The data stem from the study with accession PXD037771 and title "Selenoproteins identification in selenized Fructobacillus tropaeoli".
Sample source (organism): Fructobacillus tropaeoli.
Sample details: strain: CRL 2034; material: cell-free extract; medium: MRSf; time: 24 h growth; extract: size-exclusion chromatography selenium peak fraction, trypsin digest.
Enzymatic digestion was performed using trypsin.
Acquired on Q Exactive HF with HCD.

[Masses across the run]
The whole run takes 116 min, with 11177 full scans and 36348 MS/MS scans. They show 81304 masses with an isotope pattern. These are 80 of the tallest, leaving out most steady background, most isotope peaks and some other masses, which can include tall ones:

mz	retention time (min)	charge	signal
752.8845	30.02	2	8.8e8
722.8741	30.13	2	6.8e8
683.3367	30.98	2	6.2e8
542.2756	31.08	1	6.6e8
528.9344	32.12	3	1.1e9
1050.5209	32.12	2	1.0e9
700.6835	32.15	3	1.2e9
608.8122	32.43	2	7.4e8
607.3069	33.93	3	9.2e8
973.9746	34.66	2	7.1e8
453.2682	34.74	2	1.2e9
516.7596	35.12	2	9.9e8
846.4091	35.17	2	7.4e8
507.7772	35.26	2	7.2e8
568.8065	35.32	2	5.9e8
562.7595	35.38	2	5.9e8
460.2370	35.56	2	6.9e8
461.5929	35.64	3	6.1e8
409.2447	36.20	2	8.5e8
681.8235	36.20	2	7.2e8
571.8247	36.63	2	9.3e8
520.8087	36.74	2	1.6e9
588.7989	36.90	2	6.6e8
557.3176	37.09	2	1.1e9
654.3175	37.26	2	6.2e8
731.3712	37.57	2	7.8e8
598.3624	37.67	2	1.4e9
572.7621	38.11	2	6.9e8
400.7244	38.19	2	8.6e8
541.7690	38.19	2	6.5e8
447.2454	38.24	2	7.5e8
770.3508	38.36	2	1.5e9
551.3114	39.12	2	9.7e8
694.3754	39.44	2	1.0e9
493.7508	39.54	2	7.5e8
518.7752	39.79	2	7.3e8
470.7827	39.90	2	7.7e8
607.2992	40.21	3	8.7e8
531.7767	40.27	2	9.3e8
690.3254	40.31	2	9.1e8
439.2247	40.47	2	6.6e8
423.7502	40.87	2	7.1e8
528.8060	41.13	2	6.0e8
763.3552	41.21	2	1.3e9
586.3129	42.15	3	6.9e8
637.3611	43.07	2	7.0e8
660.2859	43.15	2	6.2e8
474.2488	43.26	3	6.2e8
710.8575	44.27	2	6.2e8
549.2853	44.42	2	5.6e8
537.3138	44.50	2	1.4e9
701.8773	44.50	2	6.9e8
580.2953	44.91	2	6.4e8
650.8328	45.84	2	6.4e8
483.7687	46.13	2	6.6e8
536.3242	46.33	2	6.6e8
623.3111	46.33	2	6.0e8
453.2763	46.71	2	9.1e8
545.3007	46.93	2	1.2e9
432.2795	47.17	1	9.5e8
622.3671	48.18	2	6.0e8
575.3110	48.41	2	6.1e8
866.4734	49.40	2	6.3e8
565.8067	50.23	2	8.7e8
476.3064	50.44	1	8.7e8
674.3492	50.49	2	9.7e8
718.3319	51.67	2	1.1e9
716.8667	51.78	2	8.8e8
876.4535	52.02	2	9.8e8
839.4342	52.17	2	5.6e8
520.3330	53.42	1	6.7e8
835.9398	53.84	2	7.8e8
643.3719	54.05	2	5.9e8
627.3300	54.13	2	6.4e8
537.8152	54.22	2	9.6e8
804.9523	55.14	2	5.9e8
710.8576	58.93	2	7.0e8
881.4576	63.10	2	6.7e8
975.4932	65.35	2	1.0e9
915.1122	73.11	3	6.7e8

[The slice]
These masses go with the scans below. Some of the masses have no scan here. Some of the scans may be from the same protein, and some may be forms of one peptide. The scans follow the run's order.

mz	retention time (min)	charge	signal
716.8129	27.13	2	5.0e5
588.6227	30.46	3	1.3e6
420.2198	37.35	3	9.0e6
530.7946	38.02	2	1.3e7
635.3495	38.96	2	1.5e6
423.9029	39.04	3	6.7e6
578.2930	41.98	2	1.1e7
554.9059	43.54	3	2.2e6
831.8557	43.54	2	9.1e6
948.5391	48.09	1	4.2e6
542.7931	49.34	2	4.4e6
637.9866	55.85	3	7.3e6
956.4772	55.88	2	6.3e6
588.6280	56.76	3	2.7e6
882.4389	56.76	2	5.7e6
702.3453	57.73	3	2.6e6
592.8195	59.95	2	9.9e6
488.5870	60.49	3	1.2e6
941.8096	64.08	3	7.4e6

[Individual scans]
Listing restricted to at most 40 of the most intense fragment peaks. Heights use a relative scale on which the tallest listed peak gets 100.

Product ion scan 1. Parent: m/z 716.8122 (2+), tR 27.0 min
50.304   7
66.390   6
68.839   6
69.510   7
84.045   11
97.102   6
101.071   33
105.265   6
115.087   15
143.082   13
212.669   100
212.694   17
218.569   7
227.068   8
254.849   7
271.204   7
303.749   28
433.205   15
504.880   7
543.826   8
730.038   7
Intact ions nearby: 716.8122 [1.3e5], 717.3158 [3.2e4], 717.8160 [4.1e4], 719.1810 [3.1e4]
Peptide candidates:
1) AAQDEDQLEEER	0.50
Marked peaks: E-H2O immonium = 84.045, Q immonium = 101.071, a2+ = 115.087, b2+ = 143.082, y3+ = 433.205

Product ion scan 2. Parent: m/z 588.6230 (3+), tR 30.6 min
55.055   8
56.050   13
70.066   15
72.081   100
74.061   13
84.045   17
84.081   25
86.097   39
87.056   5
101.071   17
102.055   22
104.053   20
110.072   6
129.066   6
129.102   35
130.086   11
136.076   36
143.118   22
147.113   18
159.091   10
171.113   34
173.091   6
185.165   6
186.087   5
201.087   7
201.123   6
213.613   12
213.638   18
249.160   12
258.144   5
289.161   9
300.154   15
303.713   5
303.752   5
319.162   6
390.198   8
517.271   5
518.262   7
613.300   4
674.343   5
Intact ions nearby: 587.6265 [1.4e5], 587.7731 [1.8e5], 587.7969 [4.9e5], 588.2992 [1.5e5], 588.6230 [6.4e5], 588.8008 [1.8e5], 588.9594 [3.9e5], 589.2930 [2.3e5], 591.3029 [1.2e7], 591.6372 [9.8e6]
Peptide candidates:
1) KSAGTTGAEGVTWQAGDK	0.90
Marked peaks: V immonium = 72.081, y1++ = 74.061, E-H2O immonium = 84.045, K-NH3 immonium = 84.081, Q immonium = 101.071, E immonium = 102.055, y1-H2O+ = 129.102, y1-NH3+ = 130.086, y1+ = 147.113, W immonium = 159.091, GVT internal = 258.144, y3+ = 319.162, y4+ = 390.198, y5+ = 518.262, b8+ = 674.343

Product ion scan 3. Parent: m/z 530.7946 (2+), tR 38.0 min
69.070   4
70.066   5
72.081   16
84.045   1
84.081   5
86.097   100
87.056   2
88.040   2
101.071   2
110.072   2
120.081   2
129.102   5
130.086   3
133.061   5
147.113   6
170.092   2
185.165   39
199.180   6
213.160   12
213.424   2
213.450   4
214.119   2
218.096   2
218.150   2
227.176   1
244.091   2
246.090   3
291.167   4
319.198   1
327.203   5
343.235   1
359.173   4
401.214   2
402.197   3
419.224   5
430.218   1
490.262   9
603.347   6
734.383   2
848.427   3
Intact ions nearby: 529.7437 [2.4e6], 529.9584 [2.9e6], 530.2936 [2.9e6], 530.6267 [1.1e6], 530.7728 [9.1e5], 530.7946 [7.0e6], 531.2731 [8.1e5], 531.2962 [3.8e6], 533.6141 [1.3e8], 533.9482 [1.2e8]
Peptide candidates:
1) IVNMLAQGSK	0.99
Marked peaks: V immonium = 72.081, Q-NH3 immonium = 84.045, K-NH3 immonium = 84.081, L/I immonium = 86.097, N immonium = 87.056, Q immonium = 101.071, y1-H2O+ = 129.102, y1-NH3+ = 130.086, y1+ = 147.113, a2+ = 185.165, b2+ = 213.160, VN internal = 214.119, NM-CO internal = 218.096, NM internal = 246.090, y3+ = 291.167, b3+ = 327.203, NML internal = 359.173, y4-H2O+ = 401.214, y4-NH3+ = 402.197, y4+ = 419.224, y5+ = 490.262, y6+ = 603.347, y7+ = 734.383, y8+ = 848.427

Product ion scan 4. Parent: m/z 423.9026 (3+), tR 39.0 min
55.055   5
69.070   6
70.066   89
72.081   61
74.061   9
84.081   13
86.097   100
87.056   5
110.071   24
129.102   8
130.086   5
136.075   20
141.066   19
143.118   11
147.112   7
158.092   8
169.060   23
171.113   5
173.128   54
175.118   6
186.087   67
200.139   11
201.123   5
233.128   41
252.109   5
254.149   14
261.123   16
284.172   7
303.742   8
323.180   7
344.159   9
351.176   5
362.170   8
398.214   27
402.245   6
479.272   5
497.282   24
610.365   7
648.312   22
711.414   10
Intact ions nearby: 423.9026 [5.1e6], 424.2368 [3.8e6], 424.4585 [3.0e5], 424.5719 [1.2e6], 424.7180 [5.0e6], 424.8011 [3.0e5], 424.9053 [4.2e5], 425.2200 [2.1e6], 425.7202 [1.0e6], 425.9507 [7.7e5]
Peptide candidates:
1) ANIPYTIVGGHK	0.99
Marked peaks: P immonium = 70.066, V immonium = 72.081, y1++ = 74.061, K-NH3 immonium = 84.081, L/I immonium = 86.097, N immonium = 87.056, H immonium = 110.071, y1-H2O+ = 129.102, y1-NH3+ = 130.086, Y immonium = 136.075, y1+ = 147.112, a2+ = 158.092, b2-NH3+ = 169.060, b2+ = 186.087, PY-CO internal = 233.128, GGH internal = 252.109, PY internal = 261.123, y2+ = 284.172, y3-H2O+ = 323.180, PYT-H2O internal = 344.159, VGGH internal = 351.176, PYT internal = 362.170, y4+ = 398.214, y5+ = 497.282, y6+ = 610.365, y7+ = 711.414

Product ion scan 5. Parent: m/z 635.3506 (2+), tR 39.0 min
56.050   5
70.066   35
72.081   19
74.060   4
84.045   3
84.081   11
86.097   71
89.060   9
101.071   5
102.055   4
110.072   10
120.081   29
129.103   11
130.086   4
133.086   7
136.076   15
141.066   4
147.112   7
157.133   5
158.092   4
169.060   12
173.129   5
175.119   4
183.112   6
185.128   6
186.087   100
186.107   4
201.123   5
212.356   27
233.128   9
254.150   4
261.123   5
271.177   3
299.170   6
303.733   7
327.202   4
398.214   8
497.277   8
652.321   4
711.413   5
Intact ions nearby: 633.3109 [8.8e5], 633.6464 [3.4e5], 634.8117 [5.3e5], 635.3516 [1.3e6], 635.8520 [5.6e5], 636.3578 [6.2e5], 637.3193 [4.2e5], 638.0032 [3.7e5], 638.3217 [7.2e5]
Same neutral mass as scan 4, in a different charge state and at about the same time. The peaks in common include scan 4's b2+, y1+, y4+, y5+ and y7+.
Peptide candidates:
1) ANIPYTIVGGHK	0.99
Marked peaks: P immonium = 70.066, V immonium = 72.081, T immonium = 74.060, K-NH3 immonium = 84.081, L/I immonium = 86.097, H immonium = 110.072, y1-H2O+ = 129.103, y1-NH3+ = 130.086, Y immonium = 136.076, y1+ = 147.112, a2+ = 158.092, b2-NH3+ = 169.060, b2+ = 186.087, PY-CO internal = 233.128, PY internal = 261.123, a3+ = 271.177, b3+ = 299.170, IVGG internal = 327.202, y4+ = 398.214, y5+ = 497.277, y7+ = 711.413

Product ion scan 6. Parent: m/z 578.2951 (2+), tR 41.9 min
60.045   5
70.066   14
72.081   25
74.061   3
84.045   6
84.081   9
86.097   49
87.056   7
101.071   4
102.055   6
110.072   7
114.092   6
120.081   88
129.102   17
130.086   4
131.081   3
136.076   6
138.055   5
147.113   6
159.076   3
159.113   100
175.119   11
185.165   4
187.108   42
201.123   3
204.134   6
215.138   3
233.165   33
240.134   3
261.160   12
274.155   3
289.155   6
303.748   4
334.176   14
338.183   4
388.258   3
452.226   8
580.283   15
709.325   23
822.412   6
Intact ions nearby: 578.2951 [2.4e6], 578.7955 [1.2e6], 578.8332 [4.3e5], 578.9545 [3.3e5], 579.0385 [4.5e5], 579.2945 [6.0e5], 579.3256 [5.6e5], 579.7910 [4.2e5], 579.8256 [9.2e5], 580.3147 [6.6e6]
Peptide candidates:
1) SVFLEQNYR	0.99
Marked peaks: a1+ = 60.045, V immonium = 72.081, E-H2O immonium = 84.045, L/I immonium = 86.097, N immonium = 87.056, Q immonium = 101.071, E immonium = 102.055, F immonium = 120.081, Y immonium = 136.076, a2+ = 159.113, y1+ = 175.119, b2+ = 187.108, FL-CO internal = 233.165, FL internal = 261.160, b3+ = 334.176, y2+ = 338.183, y3+ = 452.226, y4+ = 580.283, y5+ = 709.325, y6+ = 822.412

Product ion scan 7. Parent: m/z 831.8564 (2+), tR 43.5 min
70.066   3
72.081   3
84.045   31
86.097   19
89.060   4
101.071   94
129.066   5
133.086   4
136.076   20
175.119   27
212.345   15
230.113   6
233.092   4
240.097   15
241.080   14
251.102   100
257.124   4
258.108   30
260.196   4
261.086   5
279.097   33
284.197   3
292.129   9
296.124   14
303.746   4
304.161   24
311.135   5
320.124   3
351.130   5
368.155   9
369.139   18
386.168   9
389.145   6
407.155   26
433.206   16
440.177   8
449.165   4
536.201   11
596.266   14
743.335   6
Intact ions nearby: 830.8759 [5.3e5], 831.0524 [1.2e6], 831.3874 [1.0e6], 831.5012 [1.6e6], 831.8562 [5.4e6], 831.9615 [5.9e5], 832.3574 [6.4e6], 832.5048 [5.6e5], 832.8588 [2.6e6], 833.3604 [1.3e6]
Peptide candidates:
1) DYQEQAANFYEER	0.99
Marked peaks: E-H2O immonium = 84.045, Q immonium = 101.071, Y immonium = 136.076, y1+ = 175.119, QE-CO internal = 230.113, QE-H2O internal = 240.097, a2+ = 251.102, AAN internal = 257.124, QE internal = 258.108, b2-H2O+ = 261.086, b2+ = 279.097, YQ internal = 292.129, y2+ = 304.161, QEQ-H2O internal = 368.155, QEQ internal = 386.168, b3-H2O+ = 389.145, b3+ = 407.155, y3+ = 433.206, FYE internal = 440.177, b4+ = 536.201, y4+ = 596.266, y5+ = 743.335

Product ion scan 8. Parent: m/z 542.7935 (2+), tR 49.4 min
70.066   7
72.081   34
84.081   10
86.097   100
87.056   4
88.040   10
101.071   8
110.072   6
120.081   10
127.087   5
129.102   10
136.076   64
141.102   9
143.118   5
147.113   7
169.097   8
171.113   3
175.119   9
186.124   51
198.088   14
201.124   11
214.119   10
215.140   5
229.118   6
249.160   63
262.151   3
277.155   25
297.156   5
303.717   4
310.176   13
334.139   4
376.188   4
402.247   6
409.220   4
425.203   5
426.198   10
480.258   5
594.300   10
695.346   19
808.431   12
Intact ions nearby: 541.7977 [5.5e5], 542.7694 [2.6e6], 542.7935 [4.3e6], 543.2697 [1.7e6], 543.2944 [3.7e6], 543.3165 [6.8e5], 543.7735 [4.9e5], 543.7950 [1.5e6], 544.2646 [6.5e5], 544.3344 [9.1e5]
Peptide candidates:
1) LYLTNAFSR	0.99
Marked peaks: L/I immonium = 86.097, N immonium = 87.056, F immonium = 120.081, Y immonium = 136.076, y1+ = 175.119, LT internal = 215.140, a2+ = 249.160, y2+ = 262.151, b2+ = 277.155, y3+ = 409.220, y4+ = 480.258, y5+ = 594.300, y6+ = 695.346, y7+ = 808.431

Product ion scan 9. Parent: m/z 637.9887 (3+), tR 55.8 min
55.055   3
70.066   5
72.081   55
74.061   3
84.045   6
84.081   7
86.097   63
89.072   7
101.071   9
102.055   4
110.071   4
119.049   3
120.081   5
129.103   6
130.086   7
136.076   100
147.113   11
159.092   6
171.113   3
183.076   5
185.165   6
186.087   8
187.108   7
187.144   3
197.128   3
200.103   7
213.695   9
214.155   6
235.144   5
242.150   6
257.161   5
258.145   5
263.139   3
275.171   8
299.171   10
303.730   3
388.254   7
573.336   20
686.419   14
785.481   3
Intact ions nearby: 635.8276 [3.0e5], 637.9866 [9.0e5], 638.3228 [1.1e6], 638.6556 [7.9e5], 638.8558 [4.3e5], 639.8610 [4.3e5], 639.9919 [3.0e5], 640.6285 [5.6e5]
Peptide candidates:
1) AQSAQDEAYYVLGQIQK	0.90
Marked peaks: V immonium = 72.081, y1++ = 74.061, E-H2O immonium = 84.045, K-NH3 immonium = 84.081, L/I immonium = 86.097, Q immonium = 101.071, E immonium = 102.055, y1-H2O+ = 129.103, y1-NH3+ = 130.086, Y immonium = 136.076, y1+ = 147.113, LG internal = 171.113, b2-NH3+ = 183.076, GQ internal = 186.087, b2+ = 200.103, QI-CO internal = 214.155, YV-CO internal = 235.144, QI internal = 242.150, y2-H2O+ = 257.161, y2-NH3+ = 258.145, YV internal = 263.139, y2+ = 275.171, LGQ internal = 299.171, y3+ = 388.254, y5+ = 573.336, y6+ = 686.419, y7+ = 785.481

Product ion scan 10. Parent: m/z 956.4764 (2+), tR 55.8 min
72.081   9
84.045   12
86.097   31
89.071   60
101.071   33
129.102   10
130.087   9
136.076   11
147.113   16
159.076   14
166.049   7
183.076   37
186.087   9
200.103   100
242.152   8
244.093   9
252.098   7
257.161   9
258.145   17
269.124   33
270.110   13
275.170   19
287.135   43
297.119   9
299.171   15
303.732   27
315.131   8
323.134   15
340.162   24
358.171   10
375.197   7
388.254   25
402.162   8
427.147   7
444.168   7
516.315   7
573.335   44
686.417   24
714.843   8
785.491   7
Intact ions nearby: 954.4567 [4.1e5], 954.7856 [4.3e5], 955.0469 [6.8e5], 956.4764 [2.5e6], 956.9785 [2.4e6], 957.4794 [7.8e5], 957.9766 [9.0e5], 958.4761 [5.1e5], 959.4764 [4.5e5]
The same neutral mass as scan 9, at another charge and at about the same time. Shared peaks include that scan's b2+, y1+, y2+, y3+, y5+, y6+ and y7+.
Peptide candidates:
1) AQSAQDEAYYVLGQIQK	0.99
Marked peaks: V immonium = 72.081, E-H2O immonium = 84.045, L/I immonium = 86.097, Q immonium = 101.071, y1-H2O+ = 129.102, y1-NH3+ = 130.087, Y immonium = 136.076, y1+ = 147.113, SA internal = 159.076, b2-NH3+ = 183.076, GQ internal = 186.087, b2+ = 200.103, QI internal = 242.152, QD internal = 244.093, y2-H2O+ = 257.161, y2-NH3+ = 258.145, b3-H2O+ = 269.124, b3-NH3+ = 270.110, y2+ = 275.170, b3+ = 287.135, LGQ internal = 299.171, AQD internal = 315.131, b4-H2O+ = 340.162, b4+ = 358.171, y3+ = 388.254, SAQD internal = 402.162, AQDE internal = 444.168, y4+ = 516.315, y5+ = 573.335, y6+ = 686.417, y7+ = 785.491

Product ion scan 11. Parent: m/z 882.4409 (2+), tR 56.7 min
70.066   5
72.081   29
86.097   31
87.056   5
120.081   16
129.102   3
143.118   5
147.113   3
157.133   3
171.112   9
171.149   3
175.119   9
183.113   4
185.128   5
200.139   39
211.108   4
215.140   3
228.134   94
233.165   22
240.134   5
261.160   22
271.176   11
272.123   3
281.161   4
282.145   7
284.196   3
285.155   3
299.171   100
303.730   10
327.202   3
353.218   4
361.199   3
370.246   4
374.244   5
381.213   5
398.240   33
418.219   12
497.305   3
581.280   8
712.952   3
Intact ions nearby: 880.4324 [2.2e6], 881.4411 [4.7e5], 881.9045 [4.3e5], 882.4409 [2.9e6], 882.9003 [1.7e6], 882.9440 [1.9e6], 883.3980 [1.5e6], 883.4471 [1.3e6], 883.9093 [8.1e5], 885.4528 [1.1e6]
Peptide candidates:
1) NLAVVGDADQSIYGWR	0.99
Marked peaks: V immonium = 72.081, L/I immonium = 86.097, a1+ = 87.056, AV-CO internal = 143.118, LA-CO internal = 157.133, AV internal = 171.112, y1+ = 175.119, LA internal = 185.128, a2+ = 200.139, b2-NH3+ = 211.108, b2+ = 228.134, a3+ = 271.176, VGD internal = 272.123, b3-H2O+ = 281.161, b3-NH3+ = 282.145, LAV internal = 284.196, b3+ = 299.171, AVVG internal = 327.202, y2+ = 361.199, a4+ = 370.246, b4-NH3+ = 381.213, b4+ = 398.240, y3+ = 418.219, b5+ = 497.305, y4+ = 581.280

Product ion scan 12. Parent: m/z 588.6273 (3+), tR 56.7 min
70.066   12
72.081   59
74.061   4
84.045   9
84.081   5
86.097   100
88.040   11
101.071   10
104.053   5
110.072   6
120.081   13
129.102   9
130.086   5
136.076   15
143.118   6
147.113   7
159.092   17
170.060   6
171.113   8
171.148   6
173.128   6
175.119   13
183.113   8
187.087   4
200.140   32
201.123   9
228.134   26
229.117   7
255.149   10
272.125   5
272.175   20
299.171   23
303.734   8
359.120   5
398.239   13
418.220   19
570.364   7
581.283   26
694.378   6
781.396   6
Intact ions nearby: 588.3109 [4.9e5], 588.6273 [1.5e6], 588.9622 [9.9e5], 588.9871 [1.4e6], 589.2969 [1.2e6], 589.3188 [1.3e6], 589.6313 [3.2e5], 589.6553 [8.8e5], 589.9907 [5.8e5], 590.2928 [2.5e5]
The same neutral mass as scan 11, at another charge and at about the same time. The peaks in common include scan 11's b2+, b3+, b4+, y1+, y3+ and y4+.
Peptide candidates:
1) NLAVVGDADQSIYGWR	0.99
Marked peaks: V immonium = 72.081, Q-NH3 immonium = 84.045, L/I immonium = 86.097, D immonium = 88.040, Q immonium = 101.071, Y immonium = 136.076, AV-CO internal = 143.118, W immonium = 159.092, AV internal = 171.113, SI-CO internal = 173.128, y1+ = 175.119, SI-H2O internal = 183.113, a2+ = 200.140, SI internal = 201.123, b2+ = 228.134, VGD internal = 272.125, b3+ = 299.171, GDAD internal = 359.120, b4+ = 398.239, y3+ = 418.220, y4+ = 581.283, y6+ = 781.396

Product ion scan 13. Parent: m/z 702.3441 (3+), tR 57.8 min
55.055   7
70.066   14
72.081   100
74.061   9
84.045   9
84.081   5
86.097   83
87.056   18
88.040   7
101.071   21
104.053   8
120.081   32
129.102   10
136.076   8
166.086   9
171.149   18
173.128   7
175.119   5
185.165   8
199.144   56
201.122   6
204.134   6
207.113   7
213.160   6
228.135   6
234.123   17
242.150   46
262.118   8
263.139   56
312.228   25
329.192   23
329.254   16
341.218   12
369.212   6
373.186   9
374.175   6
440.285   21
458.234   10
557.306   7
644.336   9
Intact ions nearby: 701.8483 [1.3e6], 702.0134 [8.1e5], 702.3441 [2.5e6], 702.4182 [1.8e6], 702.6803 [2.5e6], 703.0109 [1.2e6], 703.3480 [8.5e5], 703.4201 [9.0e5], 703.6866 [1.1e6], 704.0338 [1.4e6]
Peptide candidates:
1) GANMQNILNFEKDWPEAK	0.35
Marked peaks: P immonium = 70.066, y1++ = 74.061, E-H2O immonium = 84.045, K-NH3 immonium = 84.081, L/I immonium = 86.097, N immonium = 87.056, D immonium = 88.040, a2+ = 101.071, M immonium = 104.053, F immonium = 120.081, y1-H2O+ = 129.102, y2-NH3+ = 201.122, NIL internal = 341.218, y6++ = 373.186

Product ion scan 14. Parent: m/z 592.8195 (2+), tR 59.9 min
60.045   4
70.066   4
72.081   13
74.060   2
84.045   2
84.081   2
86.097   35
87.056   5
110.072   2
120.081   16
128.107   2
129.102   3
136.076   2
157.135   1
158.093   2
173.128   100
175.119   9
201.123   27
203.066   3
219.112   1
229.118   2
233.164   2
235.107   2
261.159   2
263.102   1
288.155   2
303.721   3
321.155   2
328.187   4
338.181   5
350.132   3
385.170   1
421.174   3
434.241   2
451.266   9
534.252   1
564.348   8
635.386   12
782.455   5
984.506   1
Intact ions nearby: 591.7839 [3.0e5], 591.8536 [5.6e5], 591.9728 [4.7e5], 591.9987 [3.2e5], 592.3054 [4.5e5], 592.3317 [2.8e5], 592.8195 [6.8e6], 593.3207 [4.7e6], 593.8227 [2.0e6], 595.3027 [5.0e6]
Peptide candidates:
1) SLSDFAILYR	0.99
Marked peaks: a1+ = 60.045, L/I immonium = 86.097, F immonium = 120.081, Y immonium = 136.076, y1-NH3+ = 158.093, a2+ = 173.128, y1+ = 175.119, b2+ = 201.123, SD internal = 203.066, FA internal = 219.112, DF-CO internal = 235.107, DF internal = 263.102, b3+ = 288.155, y2-NH3+ = 321.155, y2+ = 338.181, SDF internal = 350.132, b4-H2O+ = 385.170, SDFA internal = 421.174, y3-NH3+ = 434.241, y3+ = 451.266, y4+ = 564.348, y5+ = 635.386, y6+ = 782.455, y8+ = 984.506

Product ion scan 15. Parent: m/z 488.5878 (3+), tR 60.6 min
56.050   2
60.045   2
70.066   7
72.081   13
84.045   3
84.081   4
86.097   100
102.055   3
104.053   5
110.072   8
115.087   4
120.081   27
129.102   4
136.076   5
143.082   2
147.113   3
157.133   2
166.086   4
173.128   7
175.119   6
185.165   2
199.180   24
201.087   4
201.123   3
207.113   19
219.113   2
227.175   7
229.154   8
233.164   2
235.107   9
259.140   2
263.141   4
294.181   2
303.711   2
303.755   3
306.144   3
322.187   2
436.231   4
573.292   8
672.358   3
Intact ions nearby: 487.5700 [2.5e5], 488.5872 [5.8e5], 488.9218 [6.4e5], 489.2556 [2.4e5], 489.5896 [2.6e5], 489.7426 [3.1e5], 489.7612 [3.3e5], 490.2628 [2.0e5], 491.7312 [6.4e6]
Peptide candidates:
1) LLSFAEMVHNFR	0.99
Marked peaks: S immonium = 60.045, V immonium = 72.081, E-H2O immonium = 84.045, L/I immonium = 86.097, E immonium = 102.055, M immonium = 104.053, H immonium = 110.072, F immonium = 120.081, LS-CO internal = 173.128, y1+ = 175.119, a2+ = 199.180, AE internal = 201.087, LS internal = 201.123, SF-CO internal = 207.113, FA internal = 219.113, b2+ = 227.175, SF internal = 235.107, SFA internal = 306.144, y2+ = 322.187, y3+ = 436.231, y4+ = 573.292, y5+ = 672.358

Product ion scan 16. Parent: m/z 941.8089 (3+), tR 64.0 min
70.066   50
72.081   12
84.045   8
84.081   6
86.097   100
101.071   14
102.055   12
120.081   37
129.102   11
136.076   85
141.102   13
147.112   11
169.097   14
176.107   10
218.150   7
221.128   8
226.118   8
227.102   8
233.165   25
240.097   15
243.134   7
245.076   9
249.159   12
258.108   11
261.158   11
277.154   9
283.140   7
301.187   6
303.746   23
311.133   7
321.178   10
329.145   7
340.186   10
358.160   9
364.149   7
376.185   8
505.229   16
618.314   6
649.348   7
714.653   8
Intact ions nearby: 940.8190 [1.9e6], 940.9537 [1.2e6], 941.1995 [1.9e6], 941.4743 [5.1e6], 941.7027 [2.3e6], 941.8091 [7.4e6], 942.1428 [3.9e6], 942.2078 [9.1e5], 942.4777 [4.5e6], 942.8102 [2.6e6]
Peptide candidates:
1) FIDEISPELIEQAYPAGGSGVSAGLSSK via the M+1 peak	0.40
Marked peaks: P immonium = 70.066, V immonium = 72.081, E-H2O immonium = 84.045, K-NH3 immonium = 84.081, L/I immonium = 86.097, Q immonium = 101.071, E immonium = 102.055, F immonium = 120.081, y1-H2O+ = 129.102, Y immonium = 136.076, PA-CO internal = 141.102, y1+ = 147.112, PA internal = 169.097, PAG internal = 226.118, PE internal = 227.102, a2+ = 233.165, EQ-H2O internal = 240.097, EI internal = 243.134, DE internal = 245.076, EQ internal = 258.108, b2+ = 261.158, PAGG internal = 283.140, EQA-H2O internal = 311.133, y3+ = 321.178, EQA internal = 329.145, PEL internal = 340.186, IDE internal = 358.160, b3+ = 376.185, b4+ = 505.229, b5+ = 618.314, y7+ = 649.348

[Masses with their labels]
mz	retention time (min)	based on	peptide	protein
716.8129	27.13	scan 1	AAQDEDQLEEER (only a guess)	pcrA, if the peptide is right
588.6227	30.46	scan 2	KSAGTTGAEGVTWQAGDK	pcrA
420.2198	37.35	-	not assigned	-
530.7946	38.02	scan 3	IVNMLAQGSK	pcrA
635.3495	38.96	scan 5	ANIPYTIVGGHK	pcrA
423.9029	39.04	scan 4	ANIPYTIVGGHK	pcrA
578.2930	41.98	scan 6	SVFLEQNYR	pcrA
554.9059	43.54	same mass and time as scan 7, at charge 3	DYQEQAANFYEER	pcrA
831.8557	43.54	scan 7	DYQEQAANFYEER	pcrA
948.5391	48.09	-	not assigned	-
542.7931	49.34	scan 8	LYLTNAFSR	pcrA
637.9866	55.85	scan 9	AQSAQDEAYYVLGQIQK	pcrA
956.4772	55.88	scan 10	AQSAQDEAYYVLGQIQK	pcrA
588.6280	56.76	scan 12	NLAVVGDADQSIYGWR	pcrA
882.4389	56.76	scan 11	NLAVVGDADQSIYGWR	pcrA
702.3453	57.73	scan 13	GANMQNILNFEKDWPEAK (only a guess)	pcrA, if the peptide is right
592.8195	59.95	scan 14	SLSDFAILYR	pcrA
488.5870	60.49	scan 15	LLSFAEMVHNFR	pcrA
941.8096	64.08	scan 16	FIDEISPELIEQAYPAGGSGVSAGLSSK via the M+1 peak (only a guess)	pcrA, if the peptide is right

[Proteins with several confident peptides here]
- Scans 2, 3, 4, 5, 6, 7, 8, 9, 10, 11, 12, 14 and 15: 10 peptides of ATP-dependent DNA helicase (pcrA, A0A3F3H0D4). These scans cover residues 159-171, 234-259, 278-286, 325-341, 349-358, 373-384, 461-472, 616-624 and 686-703 of its 749 residues. Scans 1, 13 and 16 may belong here too.